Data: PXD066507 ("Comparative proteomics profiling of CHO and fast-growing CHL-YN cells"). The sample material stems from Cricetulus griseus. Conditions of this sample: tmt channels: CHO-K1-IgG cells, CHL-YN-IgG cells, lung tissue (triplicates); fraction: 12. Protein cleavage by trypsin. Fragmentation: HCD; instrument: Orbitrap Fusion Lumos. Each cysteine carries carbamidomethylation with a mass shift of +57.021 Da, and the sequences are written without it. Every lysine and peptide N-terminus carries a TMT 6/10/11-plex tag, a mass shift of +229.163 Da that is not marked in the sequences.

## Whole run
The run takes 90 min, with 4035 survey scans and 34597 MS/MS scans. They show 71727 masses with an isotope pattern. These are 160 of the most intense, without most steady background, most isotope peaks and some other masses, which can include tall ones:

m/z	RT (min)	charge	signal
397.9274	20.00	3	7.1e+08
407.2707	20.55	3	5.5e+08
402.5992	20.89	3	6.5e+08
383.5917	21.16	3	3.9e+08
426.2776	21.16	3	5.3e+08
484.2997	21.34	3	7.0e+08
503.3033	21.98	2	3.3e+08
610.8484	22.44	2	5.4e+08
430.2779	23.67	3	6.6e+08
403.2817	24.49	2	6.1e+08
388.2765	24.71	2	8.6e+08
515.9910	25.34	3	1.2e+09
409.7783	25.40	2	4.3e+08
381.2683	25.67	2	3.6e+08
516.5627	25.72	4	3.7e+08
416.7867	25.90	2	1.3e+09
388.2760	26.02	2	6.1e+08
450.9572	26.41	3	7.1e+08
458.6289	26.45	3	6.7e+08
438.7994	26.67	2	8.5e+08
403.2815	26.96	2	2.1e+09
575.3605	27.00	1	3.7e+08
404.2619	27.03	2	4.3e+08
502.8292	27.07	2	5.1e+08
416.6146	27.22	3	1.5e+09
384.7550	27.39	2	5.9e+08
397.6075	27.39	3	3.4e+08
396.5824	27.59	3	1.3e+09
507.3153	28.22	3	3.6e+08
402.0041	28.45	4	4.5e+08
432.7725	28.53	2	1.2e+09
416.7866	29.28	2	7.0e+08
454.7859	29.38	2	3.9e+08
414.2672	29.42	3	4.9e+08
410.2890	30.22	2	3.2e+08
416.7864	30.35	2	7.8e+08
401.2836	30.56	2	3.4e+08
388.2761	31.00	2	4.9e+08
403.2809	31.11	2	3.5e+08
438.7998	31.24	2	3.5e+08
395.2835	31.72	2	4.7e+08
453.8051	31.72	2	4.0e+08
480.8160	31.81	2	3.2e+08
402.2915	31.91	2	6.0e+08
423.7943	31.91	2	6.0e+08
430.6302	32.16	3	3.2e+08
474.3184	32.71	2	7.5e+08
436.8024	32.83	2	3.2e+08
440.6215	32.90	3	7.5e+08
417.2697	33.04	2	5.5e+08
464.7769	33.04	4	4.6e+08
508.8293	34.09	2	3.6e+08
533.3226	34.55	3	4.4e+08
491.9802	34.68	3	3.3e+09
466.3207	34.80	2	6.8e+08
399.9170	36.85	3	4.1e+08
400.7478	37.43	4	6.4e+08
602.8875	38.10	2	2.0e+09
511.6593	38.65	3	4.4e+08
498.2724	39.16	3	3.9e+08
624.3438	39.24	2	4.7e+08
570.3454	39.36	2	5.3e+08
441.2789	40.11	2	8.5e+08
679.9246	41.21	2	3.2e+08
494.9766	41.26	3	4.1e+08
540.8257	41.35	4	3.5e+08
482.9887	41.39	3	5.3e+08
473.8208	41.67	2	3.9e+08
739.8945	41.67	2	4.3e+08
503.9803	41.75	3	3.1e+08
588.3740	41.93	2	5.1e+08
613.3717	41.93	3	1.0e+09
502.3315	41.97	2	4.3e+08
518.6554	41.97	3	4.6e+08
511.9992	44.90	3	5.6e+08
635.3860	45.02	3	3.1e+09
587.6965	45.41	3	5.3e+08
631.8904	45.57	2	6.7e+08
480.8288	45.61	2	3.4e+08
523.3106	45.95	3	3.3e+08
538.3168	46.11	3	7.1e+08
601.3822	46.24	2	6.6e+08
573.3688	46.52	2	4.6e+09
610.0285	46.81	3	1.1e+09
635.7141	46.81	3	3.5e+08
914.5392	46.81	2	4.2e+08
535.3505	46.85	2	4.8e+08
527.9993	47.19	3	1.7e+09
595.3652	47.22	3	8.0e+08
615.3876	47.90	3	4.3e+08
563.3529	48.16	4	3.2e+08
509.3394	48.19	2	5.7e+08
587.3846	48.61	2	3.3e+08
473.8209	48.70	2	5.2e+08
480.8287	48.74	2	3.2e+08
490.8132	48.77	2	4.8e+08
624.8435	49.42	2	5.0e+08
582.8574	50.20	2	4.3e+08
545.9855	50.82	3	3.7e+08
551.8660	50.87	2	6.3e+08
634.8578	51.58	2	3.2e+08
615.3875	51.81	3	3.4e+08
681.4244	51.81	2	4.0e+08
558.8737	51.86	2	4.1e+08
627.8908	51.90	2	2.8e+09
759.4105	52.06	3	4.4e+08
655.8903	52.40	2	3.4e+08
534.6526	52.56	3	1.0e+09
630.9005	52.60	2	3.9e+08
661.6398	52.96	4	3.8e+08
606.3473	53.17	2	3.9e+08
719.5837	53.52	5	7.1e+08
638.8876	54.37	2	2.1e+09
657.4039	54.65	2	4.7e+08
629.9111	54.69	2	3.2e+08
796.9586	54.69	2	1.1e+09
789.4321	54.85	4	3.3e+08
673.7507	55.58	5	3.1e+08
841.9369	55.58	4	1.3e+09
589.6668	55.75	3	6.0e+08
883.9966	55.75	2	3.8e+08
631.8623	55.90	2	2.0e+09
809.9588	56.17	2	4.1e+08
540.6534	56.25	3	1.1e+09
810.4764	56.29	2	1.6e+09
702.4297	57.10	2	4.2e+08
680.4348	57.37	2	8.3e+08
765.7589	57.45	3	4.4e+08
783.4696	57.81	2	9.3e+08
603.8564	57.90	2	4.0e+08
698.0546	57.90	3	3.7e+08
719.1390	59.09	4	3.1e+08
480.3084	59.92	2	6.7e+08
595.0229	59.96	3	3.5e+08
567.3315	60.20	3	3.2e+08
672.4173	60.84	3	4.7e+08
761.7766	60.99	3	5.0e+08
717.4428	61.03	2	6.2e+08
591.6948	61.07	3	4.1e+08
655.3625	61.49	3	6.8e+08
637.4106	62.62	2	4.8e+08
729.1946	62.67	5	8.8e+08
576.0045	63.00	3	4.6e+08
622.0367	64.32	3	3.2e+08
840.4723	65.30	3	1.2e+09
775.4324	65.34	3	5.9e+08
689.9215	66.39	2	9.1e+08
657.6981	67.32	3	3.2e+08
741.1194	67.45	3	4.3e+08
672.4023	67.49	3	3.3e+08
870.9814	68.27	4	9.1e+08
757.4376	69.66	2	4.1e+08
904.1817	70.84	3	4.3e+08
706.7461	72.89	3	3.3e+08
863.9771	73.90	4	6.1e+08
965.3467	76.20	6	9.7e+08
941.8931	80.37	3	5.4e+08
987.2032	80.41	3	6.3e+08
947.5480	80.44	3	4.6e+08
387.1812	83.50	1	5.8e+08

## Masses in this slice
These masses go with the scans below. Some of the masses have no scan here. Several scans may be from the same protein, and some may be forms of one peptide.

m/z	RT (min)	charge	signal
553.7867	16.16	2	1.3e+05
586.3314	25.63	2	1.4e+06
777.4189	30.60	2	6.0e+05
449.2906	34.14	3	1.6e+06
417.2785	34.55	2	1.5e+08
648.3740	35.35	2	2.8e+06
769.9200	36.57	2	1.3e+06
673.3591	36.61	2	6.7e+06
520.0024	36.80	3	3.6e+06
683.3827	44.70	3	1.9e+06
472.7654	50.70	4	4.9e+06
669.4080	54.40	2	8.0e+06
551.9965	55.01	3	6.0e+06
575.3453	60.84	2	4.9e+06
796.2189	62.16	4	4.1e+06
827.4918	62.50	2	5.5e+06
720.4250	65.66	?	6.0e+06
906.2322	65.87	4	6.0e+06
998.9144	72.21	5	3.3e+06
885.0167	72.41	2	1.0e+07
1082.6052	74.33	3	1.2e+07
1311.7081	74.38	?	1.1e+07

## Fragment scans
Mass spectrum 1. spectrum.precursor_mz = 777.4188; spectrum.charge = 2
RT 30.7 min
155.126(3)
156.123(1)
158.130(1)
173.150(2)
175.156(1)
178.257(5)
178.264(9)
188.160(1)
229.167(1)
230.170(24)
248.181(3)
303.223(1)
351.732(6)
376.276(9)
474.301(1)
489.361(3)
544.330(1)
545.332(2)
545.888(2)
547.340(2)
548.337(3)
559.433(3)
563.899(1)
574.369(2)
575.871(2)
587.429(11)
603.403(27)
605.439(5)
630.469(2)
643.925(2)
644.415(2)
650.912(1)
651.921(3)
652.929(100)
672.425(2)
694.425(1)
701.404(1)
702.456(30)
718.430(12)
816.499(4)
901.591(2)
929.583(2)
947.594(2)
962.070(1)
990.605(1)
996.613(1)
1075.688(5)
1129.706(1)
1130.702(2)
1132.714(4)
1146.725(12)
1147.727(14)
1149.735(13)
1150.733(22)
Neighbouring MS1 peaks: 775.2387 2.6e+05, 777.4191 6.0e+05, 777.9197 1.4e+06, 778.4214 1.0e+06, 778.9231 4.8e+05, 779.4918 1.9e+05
Likeliest peptide: unknown

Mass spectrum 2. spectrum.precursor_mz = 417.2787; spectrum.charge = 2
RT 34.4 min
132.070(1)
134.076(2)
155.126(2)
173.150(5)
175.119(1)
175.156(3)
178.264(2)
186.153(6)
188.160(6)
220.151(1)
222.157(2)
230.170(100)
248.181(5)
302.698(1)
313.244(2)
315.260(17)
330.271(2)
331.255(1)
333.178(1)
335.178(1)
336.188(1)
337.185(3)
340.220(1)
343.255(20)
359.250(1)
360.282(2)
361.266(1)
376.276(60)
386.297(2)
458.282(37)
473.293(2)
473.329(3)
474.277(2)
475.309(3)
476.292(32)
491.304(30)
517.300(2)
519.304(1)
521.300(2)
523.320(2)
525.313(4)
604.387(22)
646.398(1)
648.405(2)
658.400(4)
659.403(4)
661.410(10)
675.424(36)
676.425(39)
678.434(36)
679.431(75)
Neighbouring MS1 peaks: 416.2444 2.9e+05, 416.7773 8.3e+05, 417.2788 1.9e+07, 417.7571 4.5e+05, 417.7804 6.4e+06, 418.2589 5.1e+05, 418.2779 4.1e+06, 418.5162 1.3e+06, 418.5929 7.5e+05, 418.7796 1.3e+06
Likeliest peptide: unknown

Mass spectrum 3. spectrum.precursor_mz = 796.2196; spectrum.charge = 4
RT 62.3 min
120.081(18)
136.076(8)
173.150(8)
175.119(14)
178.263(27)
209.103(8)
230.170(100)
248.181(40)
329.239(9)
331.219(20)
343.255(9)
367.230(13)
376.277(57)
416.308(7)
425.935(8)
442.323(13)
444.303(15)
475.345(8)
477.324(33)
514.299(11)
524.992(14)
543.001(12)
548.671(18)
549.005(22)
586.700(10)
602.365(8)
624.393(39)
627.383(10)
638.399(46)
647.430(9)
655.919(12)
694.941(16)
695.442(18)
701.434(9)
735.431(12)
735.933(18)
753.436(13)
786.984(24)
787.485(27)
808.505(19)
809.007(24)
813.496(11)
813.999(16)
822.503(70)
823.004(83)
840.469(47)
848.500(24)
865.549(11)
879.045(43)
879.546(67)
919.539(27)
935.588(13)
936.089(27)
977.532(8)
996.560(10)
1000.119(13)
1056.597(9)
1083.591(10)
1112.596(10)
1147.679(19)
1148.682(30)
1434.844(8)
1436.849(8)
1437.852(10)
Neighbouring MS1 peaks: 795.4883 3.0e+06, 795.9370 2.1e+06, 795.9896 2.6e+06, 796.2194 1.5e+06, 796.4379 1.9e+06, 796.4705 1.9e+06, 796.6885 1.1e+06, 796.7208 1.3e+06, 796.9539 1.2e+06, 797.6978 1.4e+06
Likeliest peptide: KKESDLPSAILQTSGVSEFTK, confident
Fragment matches: 376.277 [y1]; 477.324 [y2]; 624.393 [y3]; 753.436 [y4]; 840.469 [y5]; 996.560 [y7]; 1083.591 [y8]; 638.399 [b5++]; 425.935 [b5+++]; 694.941 [b6++]; 786.984 [b8++]; 524.992 [b8+++]; 822.503 [b9++]; 548.671 [b9+++]; 879.045 [b10++]; 935.588 [b11++]; 735.431 [y4-H2O]; 813.496 [b9-H2O++]; 120.081 [immonium F]; 230.170 [cleaved tag]; 549.005 [b9+++ isotope]; 695.442 [b6++ isotope]; 787.485 [b8++ isotope]; 813.999 [b9-H2O++ isotope]; 823.004 [b9++ isotope]; 879.546 [b10++ isotope]; 936.089 [b11++ isotope]
Further peaks fit a co-eluting peptide: HFLLEQDKPEEQTAHAFVNVLTR, charge 4, m/z 795.94; its peaks: 175.119 [y1]; 514.299 [b2]; 602.365 [y5]; 627.383 [b3]; 701.434 [y6]; 848.500 [y7]; 919.539 [y8]; 1056.597 [y9]; 1112.596 [b7]

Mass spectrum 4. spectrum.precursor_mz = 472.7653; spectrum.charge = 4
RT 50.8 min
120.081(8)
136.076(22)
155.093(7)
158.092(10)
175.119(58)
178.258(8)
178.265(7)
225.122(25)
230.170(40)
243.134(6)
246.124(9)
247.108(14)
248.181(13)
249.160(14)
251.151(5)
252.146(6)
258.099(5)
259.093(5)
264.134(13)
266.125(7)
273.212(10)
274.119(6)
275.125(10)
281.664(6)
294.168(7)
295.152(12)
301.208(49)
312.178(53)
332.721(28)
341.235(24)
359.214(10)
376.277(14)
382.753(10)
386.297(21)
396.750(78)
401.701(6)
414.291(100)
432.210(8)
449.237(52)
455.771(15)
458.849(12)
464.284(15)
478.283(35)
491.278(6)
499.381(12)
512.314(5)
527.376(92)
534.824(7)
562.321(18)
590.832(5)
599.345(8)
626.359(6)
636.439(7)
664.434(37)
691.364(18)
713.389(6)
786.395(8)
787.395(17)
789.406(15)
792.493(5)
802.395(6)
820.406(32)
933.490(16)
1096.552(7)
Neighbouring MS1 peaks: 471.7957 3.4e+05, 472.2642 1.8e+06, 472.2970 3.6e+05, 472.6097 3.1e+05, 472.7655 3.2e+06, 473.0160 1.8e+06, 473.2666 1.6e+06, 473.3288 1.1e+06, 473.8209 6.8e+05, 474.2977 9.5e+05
Likeliest peptide: AIIHQYIEEIHHR, confident
Fragment matches: 175.119 [y1]; 312.178 [y2]; 449.237 [y3]; 225.122 [y3++]; 562.321 [y4]; 281.664 [y4++]; 691.364 [y5]; 820.406 [y6]; 933.490 [y7]; 1096.552 [y8]; 301.208 [b1]; 414.291 [b2]; 527.376 [b3]; 664.434 [b4]; 332.721 [b4++]; 792.493 [b5]; 396.750 [b5++]; 478.283 [b6++]; 534.824 [b7++]; 599.345 [b8++]; 158.092 [y1-NH3]; 294.168 [y2-H2O]; 295.152 [y2-NH3]; 432.210 [y3-NH3]; 802.395 [y6-H2O]; 401.701 [y6-H2O++]; 590.832 [b8-NH3++]; 273.212 [a1]; 386.297 [a2]; 499.381 [a3]; 636.439 [a4]; 243.134 [internal IE]; 251.151 [internal IH]; 259.093 [internal EE]; 266.125 [internal HQ]; 275.125 [internal HH]; 136.076 [immonium Y]; 230.170 [cleaved tag]

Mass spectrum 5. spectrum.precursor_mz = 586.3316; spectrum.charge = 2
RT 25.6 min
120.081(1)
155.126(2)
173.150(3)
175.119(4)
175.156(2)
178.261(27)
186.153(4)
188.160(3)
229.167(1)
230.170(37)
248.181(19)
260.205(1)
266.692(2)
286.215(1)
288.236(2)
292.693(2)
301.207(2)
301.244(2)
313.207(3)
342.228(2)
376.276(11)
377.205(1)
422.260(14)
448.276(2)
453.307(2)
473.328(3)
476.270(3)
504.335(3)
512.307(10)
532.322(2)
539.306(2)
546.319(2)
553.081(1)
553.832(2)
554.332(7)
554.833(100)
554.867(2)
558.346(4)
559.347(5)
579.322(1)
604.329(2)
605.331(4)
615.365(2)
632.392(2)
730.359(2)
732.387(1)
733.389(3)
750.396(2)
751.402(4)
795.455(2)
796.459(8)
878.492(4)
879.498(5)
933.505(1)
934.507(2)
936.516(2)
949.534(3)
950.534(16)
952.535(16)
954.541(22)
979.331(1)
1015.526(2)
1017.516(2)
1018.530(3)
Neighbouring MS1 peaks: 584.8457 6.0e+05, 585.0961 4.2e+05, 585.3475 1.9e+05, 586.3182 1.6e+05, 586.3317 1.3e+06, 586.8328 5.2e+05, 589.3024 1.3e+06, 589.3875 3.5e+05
Likeliest peptide: no peptide assigned

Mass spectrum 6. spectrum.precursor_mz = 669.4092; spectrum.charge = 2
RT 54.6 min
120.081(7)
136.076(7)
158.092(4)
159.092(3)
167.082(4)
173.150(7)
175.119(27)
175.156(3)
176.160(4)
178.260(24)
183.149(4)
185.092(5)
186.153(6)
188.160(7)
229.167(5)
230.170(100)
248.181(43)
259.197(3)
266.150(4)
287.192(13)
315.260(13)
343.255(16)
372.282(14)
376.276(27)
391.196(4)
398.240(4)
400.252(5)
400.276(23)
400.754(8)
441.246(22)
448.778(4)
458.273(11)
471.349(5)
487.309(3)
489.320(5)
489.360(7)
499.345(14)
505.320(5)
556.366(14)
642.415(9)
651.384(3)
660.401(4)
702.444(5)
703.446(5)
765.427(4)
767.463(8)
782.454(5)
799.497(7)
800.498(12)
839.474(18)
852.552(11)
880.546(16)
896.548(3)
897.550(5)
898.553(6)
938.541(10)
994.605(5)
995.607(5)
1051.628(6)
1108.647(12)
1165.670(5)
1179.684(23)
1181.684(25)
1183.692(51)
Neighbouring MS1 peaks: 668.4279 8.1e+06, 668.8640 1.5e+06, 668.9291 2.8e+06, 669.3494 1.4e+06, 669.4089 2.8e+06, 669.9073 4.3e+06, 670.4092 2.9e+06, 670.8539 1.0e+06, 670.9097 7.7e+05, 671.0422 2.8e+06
Likeliest peptide: GLVGNPLPSVR, confident
Fragment matches: 175.119 [y1]; 458.273 [y4]; 782.454 [y7]; 839.474 [y8]; 938.541 [y9]; 1051.628 [y10]; 287.192 [b1]; 400.276 [b2]; 499.345 [b3]; 556.366 [b4]; 767.463 [b6]; 880.546 [b7]; 158.092 [y1-NH3]; 441.246 [y4-NH3]; 651.384 [y6-NH3]; 765.427 [y7-NH3]; 259.197 [a1]; 372.282 [a2]; 471.349 [a3]; 852.552 [a7]; 660.401 [prec-H2O++]; 230.170 [cleaved tag]

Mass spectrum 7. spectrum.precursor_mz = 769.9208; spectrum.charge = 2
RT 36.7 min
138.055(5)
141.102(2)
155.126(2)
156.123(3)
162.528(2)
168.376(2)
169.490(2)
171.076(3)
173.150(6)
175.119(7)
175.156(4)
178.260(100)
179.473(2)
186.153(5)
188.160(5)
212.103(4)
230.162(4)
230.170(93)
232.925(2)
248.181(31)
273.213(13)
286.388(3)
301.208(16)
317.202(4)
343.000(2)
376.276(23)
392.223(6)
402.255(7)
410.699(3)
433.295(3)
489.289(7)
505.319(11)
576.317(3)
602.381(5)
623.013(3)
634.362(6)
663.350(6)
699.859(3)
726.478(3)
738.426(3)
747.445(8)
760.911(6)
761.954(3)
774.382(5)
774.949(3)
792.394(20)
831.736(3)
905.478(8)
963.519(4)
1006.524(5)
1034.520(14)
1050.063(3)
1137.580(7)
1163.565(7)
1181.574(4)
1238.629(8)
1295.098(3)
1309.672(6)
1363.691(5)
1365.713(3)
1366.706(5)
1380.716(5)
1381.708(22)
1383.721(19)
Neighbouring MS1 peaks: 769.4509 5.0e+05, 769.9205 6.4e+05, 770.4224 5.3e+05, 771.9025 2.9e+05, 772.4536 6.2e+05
Likeliest peptide: ATSSSELEEK, confident
Fragment matches: 376.276 [y1]; 505.319 [y2]; 634.362 [y3]; 747.445 [y4]; 963.519 [y6]; 1137.580 [y8]; 1238.629 [y9]; 301.208 [b1]; 402.255 [b2]; 489.289 [b3]; 576.317 [b4]; 663.350 [b5]; 792.394 [b6]; 905.478 [b7]; 1034.520 [b8]; 1163.565 [b9]; 774.382 [b6-H2O]; 273.213 [a1]; 1006.524 [a8]; 760.911 [prec-H2O++]; 230.170 [cleaved tag]

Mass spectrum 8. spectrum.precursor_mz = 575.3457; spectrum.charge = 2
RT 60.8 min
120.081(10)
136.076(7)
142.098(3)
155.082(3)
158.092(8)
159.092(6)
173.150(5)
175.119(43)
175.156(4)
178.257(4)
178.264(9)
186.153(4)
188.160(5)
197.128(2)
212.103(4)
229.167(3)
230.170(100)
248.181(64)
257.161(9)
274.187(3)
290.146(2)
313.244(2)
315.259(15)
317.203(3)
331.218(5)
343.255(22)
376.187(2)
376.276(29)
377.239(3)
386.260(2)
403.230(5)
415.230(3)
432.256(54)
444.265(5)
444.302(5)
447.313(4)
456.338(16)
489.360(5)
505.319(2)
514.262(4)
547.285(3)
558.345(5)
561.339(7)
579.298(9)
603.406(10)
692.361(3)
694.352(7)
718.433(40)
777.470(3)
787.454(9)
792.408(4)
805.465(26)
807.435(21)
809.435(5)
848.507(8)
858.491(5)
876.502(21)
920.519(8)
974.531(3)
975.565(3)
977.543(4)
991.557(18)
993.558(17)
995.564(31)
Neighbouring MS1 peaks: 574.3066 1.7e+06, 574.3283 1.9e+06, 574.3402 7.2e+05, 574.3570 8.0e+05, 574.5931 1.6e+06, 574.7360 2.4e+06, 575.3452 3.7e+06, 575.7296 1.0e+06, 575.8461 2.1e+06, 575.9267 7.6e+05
Likeliest peptide: ILFDSAVR, confident
Fragment matches: 175.119 [y1]; 274.187 [y2]; 432.256 [y4]; 547.285 [y5]; 694.352 [y6]; 807.435 [y7]; 343.255 [b1]; 456.338 [b2]; 603.406 [b3]; 718.433 [b4]; 805.465 [b5]; 876.502 [b6]; 975.565 [b7]; 158.092 [y1-NH3]; 257.161 [y2-NH3]; 415.230 [y4-NH3]; 787.454 [b5-H2O]; 858.491 [b6-H2O]; 315.259 [a1]; 777.470 [a5]; 848.507 [a6]; 376.187 [internal LFD]; 120.081 [immonium F]; 230.170 [cleaved tag]

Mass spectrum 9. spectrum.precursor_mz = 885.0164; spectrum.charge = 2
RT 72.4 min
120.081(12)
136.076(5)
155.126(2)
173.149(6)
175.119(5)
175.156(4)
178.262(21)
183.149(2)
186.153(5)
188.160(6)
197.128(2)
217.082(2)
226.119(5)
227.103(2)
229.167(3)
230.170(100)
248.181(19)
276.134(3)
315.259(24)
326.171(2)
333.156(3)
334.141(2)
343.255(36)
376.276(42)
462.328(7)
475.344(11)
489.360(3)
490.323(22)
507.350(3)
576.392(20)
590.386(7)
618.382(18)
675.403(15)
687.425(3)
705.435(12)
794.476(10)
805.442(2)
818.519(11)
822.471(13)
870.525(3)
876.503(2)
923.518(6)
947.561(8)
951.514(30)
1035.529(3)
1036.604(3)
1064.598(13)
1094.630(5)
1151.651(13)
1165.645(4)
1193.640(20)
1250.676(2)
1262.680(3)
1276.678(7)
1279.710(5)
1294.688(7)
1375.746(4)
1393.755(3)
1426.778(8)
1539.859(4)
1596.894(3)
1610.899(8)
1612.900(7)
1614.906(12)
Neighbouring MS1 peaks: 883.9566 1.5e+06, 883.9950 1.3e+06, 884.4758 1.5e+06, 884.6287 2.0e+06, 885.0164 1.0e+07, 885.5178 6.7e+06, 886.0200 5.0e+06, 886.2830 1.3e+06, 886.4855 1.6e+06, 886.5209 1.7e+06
Likeliest peptide: LFQGFELETVK, confident
Fragment matches: 376.276 [y1]; 475.344 [y2]; 576.392 [y3]; 705.435 [y4]; 818.519 [y5]; 947.561 [y6]; 1094.630 [y7]; 1151.651 [y8]; 1279.710 [y9]; 1426.778 [y10]; 343.255 [b1]; 490.323 [b2]; 618.382 [b3]; 675.403 [b4]; 822.471 [b5]; 951.514 [b6]; 1064.598 [b7]; 1193.640 [b8]; 1294.688 [b9]; 1393.755 [b10]; 687.425 [y4-H2O]; 1262.680 [y9-NH3]; 805.442 [b5-NH3]; 1276.678 [b9-H2O]; 1375.746 [b10-H2O]; 315.259 [a1]; 462.328 [a2]; 590.386 [a3]; 794.476 [a5]; 923.518 [a6]; 1036.604 [a7]; 1165.645 [a8]; 876.503 [prec-NH3++]; 276.134 [internal FQ]; 333.156 [internal FQG]; 334.141 [internal GFE]; 120.081 [immonium F]; 230.170 [cleaved tag]

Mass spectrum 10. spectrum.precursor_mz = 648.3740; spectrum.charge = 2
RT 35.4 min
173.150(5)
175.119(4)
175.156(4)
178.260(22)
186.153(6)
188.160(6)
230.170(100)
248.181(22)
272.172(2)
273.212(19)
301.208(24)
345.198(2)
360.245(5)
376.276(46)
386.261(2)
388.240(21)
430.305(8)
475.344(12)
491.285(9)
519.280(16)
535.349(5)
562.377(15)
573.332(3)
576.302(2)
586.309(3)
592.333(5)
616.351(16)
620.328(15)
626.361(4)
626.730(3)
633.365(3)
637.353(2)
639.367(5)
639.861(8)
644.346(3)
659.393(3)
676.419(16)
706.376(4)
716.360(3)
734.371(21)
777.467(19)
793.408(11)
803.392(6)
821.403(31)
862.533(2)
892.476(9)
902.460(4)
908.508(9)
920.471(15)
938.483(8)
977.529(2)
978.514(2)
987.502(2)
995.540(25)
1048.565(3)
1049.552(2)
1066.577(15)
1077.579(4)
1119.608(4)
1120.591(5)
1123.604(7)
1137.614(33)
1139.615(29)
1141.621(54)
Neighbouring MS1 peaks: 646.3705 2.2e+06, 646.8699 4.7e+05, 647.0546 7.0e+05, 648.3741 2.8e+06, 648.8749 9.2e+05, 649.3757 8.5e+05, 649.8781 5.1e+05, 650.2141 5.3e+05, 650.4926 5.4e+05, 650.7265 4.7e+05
Likeliest peptide: ASMTNSVK, confident
Fragment matches: 376.276 [y1]; 475.344 [y2]; 562.377 [y3]; 676.419 [y4]; 777.467 [y5]; 908.508 [y6]; 995.540 [y7]; 301.208 [b1]; 388.240 [b2]; 519.280 [b3]; 620.328 [b4]; 734.371 [b5]; 821.403 [b6]; 920.471 [b7]; 659.393 [y4-NH3]; 977.529 [y7-H2O]; 978.514 [y7-NH3]; 716.360 [b5-H2O]; 803.392 [b6-H2O]; 902.460 [b7-H2O]; 273.212 [a1]; 360.245 [a2]; 491.285 [a3]; 592.333 [a4]; 706.376 [a5]; 793.408 [a6]; 892.476 [a7]; 639.367 [prec-H2O++]; 639.861 [prec-NH3++]; 230.170 [cleaved tag]

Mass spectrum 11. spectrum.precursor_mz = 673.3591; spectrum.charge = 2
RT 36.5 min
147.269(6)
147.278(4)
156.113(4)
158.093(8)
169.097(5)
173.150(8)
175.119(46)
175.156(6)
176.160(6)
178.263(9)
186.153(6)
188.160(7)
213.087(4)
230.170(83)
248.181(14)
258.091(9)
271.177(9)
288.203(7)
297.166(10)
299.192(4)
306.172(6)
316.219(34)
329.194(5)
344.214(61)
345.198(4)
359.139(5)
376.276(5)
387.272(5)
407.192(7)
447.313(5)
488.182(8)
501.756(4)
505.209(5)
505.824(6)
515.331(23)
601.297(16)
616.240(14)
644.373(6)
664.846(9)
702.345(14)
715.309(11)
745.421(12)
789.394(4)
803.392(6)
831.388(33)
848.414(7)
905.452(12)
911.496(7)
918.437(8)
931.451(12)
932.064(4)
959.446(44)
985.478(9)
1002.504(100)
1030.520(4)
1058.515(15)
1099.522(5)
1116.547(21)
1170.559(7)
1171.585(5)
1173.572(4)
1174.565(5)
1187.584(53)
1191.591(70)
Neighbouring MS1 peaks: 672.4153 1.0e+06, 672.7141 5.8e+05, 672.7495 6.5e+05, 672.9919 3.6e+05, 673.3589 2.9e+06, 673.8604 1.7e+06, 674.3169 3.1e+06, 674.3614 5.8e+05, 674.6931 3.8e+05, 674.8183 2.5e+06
Likeliest peptide: NPCTEQVLR, confident
Fragment matches: 175.119 [y1]; 288.203 [y2]; 387.272 [y3]; 515.331 [y4]; 644.373 [y5]; 745.421 [y6]; 905.452 [y7]; 1002.504 [y8]; 501.756 [y8++]; 344.214 [b1]; 601.297 [b3]; 702.345 [b4]; 831.388 [b5]; 959.446 [b6]; 1058.515 [b7]; 158.093 [y1-NH3]; 271.177 [y2-NH3]; 985.478 [y8-NH3]; 316.219 [a1]; 803.392 [a5]; 931.451 [a6]; 1030.520 [a7]; 664.846 [prec-NH3++]; 258.091 [internal PC]; 359.139 [internal PCT]; 488.182 [internal PCTE]; 616.240 [internal PCTEQ]; 715.309 [internal PCTEQV]; 230.170 [cleaved tag]

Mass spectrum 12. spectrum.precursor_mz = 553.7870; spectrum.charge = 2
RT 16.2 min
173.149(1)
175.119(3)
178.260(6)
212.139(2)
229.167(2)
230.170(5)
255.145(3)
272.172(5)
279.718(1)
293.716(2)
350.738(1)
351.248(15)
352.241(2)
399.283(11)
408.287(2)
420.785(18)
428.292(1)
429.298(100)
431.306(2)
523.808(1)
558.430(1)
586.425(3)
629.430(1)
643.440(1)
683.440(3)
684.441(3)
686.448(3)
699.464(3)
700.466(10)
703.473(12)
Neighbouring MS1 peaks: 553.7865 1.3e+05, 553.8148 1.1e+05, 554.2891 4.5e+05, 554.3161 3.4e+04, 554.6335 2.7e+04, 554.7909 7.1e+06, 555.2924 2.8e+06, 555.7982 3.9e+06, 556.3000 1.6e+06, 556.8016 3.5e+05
Likeliest peptide: none found

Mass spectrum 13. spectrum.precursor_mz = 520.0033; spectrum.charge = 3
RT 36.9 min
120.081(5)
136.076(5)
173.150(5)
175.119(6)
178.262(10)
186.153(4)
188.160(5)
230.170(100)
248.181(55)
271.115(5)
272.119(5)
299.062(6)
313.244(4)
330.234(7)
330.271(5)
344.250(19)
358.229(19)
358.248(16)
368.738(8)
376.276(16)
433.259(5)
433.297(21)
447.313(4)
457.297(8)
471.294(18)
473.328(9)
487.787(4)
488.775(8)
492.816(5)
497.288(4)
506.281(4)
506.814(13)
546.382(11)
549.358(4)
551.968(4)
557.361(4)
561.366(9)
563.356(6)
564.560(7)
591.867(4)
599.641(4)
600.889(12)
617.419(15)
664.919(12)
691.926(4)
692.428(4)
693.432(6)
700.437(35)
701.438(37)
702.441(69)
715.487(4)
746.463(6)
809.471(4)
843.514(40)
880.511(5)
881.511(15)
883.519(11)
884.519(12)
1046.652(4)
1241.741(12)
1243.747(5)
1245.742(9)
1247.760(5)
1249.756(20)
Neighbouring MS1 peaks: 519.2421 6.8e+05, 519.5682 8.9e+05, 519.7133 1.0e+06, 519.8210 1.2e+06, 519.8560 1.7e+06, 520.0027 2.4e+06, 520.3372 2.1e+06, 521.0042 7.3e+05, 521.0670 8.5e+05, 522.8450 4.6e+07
Likeliest peptide: QKPEALGK, confident
Fragment matches: 376.276 [y1]; 433.297 [y2]; 546.382 [y3]; 617.419 [y4]; 746.463 [y5]; 843.514 [y6]; 600.889 [y7++]; 358.229 [b1]; 715.487 [b2]; 358.248 [b2++]; 471.294 [b4++]; 506.814 [b5++]; 563.356 [b6++]; 591.867 [b7++]; 330.234 [a1]; 230.170 [cleaved tag]

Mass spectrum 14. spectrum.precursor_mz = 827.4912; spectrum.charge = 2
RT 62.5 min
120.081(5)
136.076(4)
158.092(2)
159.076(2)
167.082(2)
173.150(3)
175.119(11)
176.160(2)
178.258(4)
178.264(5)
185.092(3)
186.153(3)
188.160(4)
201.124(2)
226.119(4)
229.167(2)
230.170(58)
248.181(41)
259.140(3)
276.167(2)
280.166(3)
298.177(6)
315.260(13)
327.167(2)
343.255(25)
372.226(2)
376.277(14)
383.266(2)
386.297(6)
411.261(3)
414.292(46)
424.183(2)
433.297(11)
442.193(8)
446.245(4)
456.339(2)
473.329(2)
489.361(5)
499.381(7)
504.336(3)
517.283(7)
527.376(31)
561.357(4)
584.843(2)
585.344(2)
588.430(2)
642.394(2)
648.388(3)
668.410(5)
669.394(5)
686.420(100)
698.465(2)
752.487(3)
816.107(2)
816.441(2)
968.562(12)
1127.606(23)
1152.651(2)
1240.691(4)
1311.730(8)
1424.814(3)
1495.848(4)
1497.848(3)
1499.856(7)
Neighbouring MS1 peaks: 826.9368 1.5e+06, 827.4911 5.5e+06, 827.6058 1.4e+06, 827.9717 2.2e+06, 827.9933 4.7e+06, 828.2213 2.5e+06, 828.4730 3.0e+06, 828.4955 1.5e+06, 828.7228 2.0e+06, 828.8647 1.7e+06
Likeliest peptide: LALPQTDPSLLTR, confident
Fragment matches: 175.119 [y1]; 276.167 [y2]; 686.420 [y6]; 1127.606 [y10]; 1240.691 [y11]; 1311.730 [y12]; 343.255 [b1]; 414.292 [b2]; 527.376 [b3]; 752.487 [b5]; 968.562 [b7]; 1152.651 [b9]; 158.092 [y1-NH3]; 259.140 [y2-NH3]; 372.226 [y3-NH3]; 668.410 [y6-H2O]; 669.394 [y6-NH3]; 315.260 [a1]; 386.297 [a2]; 499.381 [a3]; 167.082 [internal PS-H2O]; 185.092 [internal PS]; 201.124 [internal SL]; 226.119 [internal PQ]; 280.166 [internal PSL-H2O]; 298.177 [internal PSL]; 327.167 [internal PQT]; 411.261 [internal PSLL]; 442.193 [internal PQTD]; 230.170 [cleaved tag]

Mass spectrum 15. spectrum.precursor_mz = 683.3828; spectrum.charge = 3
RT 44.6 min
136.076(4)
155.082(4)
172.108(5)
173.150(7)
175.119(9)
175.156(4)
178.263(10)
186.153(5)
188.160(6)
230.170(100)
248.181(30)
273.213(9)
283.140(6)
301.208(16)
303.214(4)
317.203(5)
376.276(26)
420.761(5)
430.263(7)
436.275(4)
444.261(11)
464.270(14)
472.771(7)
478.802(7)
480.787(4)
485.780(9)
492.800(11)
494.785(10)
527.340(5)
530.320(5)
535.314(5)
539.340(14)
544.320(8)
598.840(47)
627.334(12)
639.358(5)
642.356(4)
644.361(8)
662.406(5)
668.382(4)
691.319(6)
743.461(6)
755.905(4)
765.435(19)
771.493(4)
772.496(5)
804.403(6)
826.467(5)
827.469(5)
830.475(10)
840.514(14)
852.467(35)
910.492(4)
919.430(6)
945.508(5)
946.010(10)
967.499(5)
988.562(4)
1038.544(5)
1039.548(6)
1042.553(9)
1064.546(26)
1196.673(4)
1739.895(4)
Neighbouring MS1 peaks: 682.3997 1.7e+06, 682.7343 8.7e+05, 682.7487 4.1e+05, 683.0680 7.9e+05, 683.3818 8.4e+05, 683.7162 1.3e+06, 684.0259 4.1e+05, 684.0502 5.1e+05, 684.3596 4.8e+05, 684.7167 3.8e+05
Likeliest peptide: AYYKPDSPEYK, confident
Fragment matches: 376.276 [y1]; 539.340 [y2]; 668.382 [y3]; 765.435 [y4]; 852.467 [y5]; 967.499 [y6]; 1064.546 [y7]; 301.208 [b1]; 464.270 [b2]; 627.334 [b3]; 492.800 [b4++]; 1196.673 [b6]; 598.840 [b6++]; 642.356 [b7++]; 273.213 [a1]; 436.275 [a2]; 136.076 [immonium Y]; 230.170 [cleaved tag]

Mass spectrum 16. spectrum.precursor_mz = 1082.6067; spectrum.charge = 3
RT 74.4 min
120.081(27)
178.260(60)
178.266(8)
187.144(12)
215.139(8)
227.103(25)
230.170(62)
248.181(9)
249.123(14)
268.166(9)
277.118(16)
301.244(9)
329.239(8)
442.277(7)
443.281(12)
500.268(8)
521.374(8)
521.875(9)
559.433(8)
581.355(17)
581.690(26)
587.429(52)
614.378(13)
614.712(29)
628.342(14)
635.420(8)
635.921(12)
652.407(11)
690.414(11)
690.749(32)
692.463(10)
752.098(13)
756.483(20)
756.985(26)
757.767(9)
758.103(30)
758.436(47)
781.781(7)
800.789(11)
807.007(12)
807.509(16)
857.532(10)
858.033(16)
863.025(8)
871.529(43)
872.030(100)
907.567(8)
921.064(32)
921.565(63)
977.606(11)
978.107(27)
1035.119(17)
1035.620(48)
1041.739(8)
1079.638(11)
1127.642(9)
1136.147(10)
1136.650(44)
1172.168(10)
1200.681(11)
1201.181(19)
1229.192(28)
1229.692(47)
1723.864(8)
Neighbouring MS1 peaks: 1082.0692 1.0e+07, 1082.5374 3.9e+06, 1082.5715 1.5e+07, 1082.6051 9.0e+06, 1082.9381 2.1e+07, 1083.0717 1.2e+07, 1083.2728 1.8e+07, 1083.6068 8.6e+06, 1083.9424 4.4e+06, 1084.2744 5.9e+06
Likeliest peptide: KPKPMLETEVLDSDAGGLATIFEP, probable
Fragment matches: 587.429 [b1]; 1041.739 [b3]; 521.374 [b3++]; 635.420 [b5++]; 756.483 [b7++]; 807.007 [b8++]; 871.529 [b9++]; 921.064 [b10++]; 977.606 [b11++]; 1035.119 [b12++]; 1136.147 [b14++]; 227.103 [y2-H2O]; 1127.642 [b14-NH3++]; 559.433 [a1]; 120.081 [immonium F]; 230.170 [cleaved tag]; 521.875 [b3++ isotope]; 635.921 [b5++ isotope]; 756.985 [b7++ isotope]; 807.509 [b8++ isotope]; 921.565 [b10++ isotope]

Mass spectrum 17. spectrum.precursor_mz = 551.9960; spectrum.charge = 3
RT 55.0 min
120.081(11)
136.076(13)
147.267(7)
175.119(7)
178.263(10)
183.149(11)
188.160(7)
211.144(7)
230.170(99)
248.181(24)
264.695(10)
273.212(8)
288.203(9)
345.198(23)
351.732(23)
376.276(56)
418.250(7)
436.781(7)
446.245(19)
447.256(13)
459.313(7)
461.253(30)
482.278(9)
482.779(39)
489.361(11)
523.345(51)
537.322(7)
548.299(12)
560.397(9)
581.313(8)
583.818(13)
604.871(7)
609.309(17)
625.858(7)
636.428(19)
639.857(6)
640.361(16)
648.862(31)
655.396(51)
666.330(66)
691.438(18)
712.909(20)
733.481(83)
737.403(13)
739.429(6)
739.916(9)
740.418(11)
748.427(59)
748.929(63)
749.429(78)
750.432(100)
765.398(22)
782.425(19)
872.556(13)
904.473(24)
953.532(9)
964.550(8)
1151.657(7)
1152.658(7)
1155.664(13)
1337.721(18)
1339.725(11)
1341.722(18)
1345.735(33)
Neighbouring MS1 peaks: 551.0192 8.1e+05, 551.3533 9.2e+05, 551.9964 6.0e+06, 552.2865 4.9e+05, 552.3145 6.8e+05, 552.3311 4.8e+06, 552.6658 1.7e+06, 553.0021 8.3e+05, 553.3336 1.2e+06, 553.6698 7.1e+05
Likeliest peptide: DTYGVRPLFK, confident
Fragment matches: 376.276 [y1]; 523.345 [y2]; 636.428 [y3]; 733.481 [y4]; 604.871 [y8++]; 655.396 [y9++]; 345.198 [b1]; 446.245 [b2]; 609.309 [b3]; 666.330 [b4]; 765.398 [b5]; 461.253 [b6++]; 639.857 [b9++]; 872.556 [y5-NH3]; 436.781 [y5-NH3++]; 904.473 [b6-NH3]; 418.250 [a2]; 581.313 [a3]; 737.403 [a5]; 120.081 [immonium F]; 136.076 [immonium Y]; 230.170 [cleaved tag]
Further peaks fit a co-eluting peptide: KDFDMALK, charge 3, m/z 552.33; its peaks: 489.361 [y2]; 560.397 [y3]; 691.438 [y4]; 953.532 [y6]; 964.550 [b4]

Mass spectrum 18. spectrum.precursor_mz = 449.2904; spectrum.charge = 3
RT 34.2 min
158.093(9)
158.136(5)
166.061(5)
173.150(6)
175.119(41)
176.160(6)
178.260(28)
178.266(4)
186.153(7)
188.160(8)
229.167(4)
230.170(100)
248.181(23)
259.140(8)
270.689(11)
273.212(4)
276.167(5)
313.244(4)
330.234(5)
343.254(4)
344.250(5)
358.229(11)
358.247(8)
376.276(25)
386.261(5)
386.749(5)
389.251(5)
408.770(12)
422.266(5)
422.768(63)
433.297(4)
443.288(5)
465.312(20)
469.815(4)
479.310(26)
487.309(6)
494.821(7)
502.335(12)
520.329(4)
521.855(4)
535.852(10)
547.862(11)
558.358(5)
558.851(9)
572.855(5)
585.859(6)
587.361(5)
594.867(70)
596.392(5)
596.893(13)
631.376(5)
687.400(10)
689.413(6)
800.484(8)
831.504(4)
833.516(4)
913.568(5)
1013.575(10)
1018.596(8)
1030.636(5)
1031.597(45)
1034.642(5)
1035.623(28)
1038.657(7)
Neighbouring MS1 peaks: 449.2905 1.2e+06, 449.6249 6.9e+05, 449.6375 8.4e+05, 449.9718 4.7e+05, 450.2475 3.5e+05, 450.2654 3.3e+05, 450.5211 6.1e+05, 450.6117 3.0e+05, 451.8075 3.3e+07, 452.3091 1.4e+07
Likeliest peptide: QKEILTR, confident
Fragment matches: 175.119 [y1]; 276.167 [y2]; 389.251 [y3]; 502.335 [y4]; 631.376 [y5]; 494.821 [y6++]; 358.229 [b1]; 358.247 [b2++]; 422.768 [b3++]; 479.310 [b4++]; 535.852 [b5++]; 158.093 [y1-NH3]; 259.140 [y2-NH3]; 330.234 [a1]; 443.288 [prec-H2O+++]; 230.170 [cleaved tag]

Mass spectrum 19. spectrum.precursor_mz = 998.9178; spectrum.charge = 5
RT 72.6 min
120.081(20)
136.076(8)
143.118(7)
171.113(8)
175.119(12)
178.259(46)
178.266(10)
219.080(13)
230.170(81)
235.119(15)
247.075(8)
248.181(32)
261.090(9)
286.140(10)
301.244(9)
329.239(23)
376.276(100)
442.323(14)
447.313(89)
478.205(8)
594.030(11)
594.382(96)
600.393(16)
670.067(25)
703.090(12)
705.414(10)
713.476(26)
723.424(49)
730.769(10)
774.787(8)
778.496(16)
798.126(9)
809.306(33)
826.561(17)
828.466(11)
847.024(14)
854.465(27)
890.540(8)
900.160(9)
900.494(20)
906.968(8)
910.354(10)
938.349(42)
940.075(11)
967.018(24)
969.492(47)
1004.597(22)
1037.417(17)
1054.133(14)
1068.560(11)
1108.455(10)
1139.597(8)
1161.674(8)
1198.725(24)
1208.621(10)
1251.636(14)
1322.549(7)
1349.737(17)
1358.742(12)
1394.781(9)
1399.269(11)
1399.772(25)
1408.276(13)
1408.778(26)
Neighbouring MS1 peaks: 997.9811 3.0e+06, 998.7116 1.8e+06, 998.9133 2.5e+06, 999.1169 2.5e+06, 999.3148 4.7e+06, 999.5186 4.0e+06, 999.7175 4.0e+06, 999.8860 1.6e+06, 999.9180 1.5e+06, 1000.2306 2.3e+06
Likeliest peptide: VIGTLLGTVDKHSVEVTNCFSVPHNESEDEVAVDMEFAK, confident
Fragment matches: 376.276 [y1]; 447.313 [y2]; 594.382 [y3]; 723.424 [y4]; 854.465 [y5]; 969.492 [y6]; 1068.560 [y7]; 1139.597 [y8]; 329.239 [b1]; 442.323 [b2]; 600.393 [b4]; 713.476 [b5]; 826.561 [b6]; 1198.725 [b10]; 778.496 [b11++]; 847.024 [b12++]; 890.540 [b13++]; 594.030 [b13+++]; 940.075 [b14++]; 1004.597 [b15++]; 670.067 [b15+++]; 1054.133 [b16++]; 703.090 [b16+++]; 1161.674 [b18++]; 774.787 [b18+++]; 1358.742 [b21++]; 1408.276 [b22++]; 1208.621 [b29+++]; 1251.636 [b30+++]; 705.414 [y4-H2O]; 1349.737 [b21-H2O++]; 1399.269 [b22-H2O++]; 1399.772 [b22-NH3++]; 301.244 [a1]; 143.118 [internal IG-CO]; 171.113 [internal IG]; 219.080 [internal DM-CO]; 235.119 [internal PH]; 247.075 [internal DM]; 261.090 [internal ME]; 286.140 [internal AVD]; 478.205 [internal PHNE]; 120.081 [immonium F]; 230.170 [cleaved tag]; 1408.778 [b22++ isotope]

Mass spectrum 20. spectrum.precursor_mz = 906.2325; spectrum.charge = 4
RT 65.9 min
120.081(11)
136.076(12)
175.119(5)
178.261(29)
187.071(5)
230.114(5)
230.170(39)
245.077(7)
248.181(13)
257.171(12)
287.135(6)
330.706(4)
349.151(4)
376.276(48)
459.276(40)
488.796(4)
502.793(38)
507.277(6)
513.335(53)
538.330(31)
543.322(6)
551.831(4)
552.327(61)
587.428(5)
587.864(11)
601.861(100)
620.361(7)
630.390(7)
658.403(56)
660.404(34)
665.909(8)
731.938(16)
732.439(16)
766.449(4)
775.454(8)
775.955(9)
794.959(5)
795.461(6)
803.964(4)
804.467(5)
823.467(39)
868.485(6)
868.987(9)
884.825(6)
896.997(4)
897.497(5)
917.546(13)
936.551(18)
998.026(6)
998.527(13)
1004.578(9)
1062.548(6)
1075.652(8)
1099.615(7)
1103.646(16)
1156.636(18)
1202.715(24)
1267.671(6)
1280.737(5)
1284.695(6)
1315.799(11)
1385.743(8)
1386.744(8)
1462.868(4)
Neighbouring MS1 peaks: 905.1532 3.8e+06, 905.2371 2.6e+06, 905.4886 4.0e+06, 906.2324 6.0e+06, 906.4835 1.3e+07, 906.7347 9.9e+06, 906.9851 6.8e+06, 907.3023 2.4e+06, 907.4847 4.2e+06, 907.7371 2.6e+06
Likeliest peptide: KNTDSVVIFSGEGSDELTQGYIYFHK, confident
Fragment matches: 376.276 [y1]; 513.335 [y2]; 257.171 [y2++]; 660.404 [y3]; 330.706 [y3++]; 823.467 [y4]; 936.551 [y5]; 1099.615 [y6]; 1156.636 [y7]; 1284.695 [y8]; 1385.743 [y9]; 587.428 [b1]; 917.546 [b4]; 459.276 [b4++]; 1004.578 [b5]; 502.793 [b5++]; 1103.646 [b6]; 552.327 [b6++]; 1202.715 [b7]; 601.861 [b7++]; 1315.799 [b8]; 658.403 [b8++]; 1462.868 [b9]; 731.938 [b9++]; 775.454 [b10++]; 803.964 [b11++]; 868.485 [b12++]; 896.997 [b13++]; 998.026 [b15++]; 1062.548 [b16++]; 1267.671 [y8-NH3]; 543.322 [b6-H2O++]; 766.449 [b10-H2O++]; 794.959 [b11-H2O++]; 1075.652 [a6]; 187.071 [internal GE]; 230.114 [internal TQ]; 245.077 [internal DE]; 287.135 [internal TQG]; 349.151 [internal QGY]; 120.081 [immonium F]; 136.076 [immonium Y]; 230.170 [cleaved tag]; 732.439 [b9++ isotope]; 775.955 [b10++ isotope]; 795.461 [b11-H2O++ isotope]; 804.467 [b11++ isotope]; 868.987 [b12++ isotope]; 897.497 [b13++ isotope]; 998.527 [b15++ isotope]; 1386.744 [y9 isotope]

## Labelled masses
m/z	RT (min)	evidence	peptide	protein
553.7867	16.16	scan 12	unknown	-
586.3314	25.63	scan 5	unknown	-
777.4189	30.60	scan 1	unknown	-
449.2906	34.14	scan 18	QKEILTR	Apolipoprotein C-I (A0A3L7H115)
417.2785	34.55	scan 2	unknown	-
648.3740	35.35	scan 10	ASMTNSVK	Xpo5
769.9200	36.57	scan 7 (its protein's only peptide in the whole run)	ATSSSELEEK	Arhgap29 (rests on one peptide)
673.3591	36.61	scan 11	NPCTEQVLR	Xpo5
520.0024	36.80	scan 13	QKPEALGK	Heatr1
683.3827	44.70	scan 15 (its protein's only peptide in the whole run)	AYYKPDSPEYK	Pbrm1 (rests on one peptide)
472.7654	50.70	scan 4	AIIHQYIEEIHHR	Fdft1
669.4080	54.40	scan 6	GLVGNPLPSVR	Heatr1
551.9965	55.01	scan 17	DTYGVRPLFK	ASNS
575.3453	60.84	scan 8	ILFDSAVR	ASNS
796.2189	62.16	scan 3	KKESDLPSAILQTSGVSEFTK	Cdc5l
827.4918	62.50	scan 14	LALPQTDPSLLTR	Heatr1
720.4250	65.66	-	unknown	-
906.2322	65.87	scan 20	KNTDSVVIFSGEGSDELTQGYIYFHK	ASNS
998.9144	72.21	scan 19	VIGTLLGTVDKHSVEVTNCFSVPHNESEDEVAVDMEFAK	Eif3f
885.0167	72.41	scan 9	LFQGFELETVK	ASNS
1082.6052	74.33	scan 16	KPKPMLETEVLDSDAGGLATIFEP	Xpo5
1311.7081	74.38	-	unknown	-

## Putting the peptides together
- Scans 6, 13 and 14: 3 peptides of HEAT repeat-containing protein 1 (Heatr1, A0A8C2MP98). These scans cover residues 11-23, 311-318 and 1605-1615 of its 2143 residues.
- Scans 8, 9, 17 and 20: 4 peptides of Asparagine synthetase [glutamine-hydrolyzing] (ASNS, P19891). These scans cover residues 138-147, 222-232, 237-244 and 354-379 of its 561 residues.
- Scans 10, 11 and 16: 3 peptides of Exportin-5 (Xpo5, G3HYU7). These scans cover residues 400-407, 763-771 and 1181-1204 of its 1204 residues.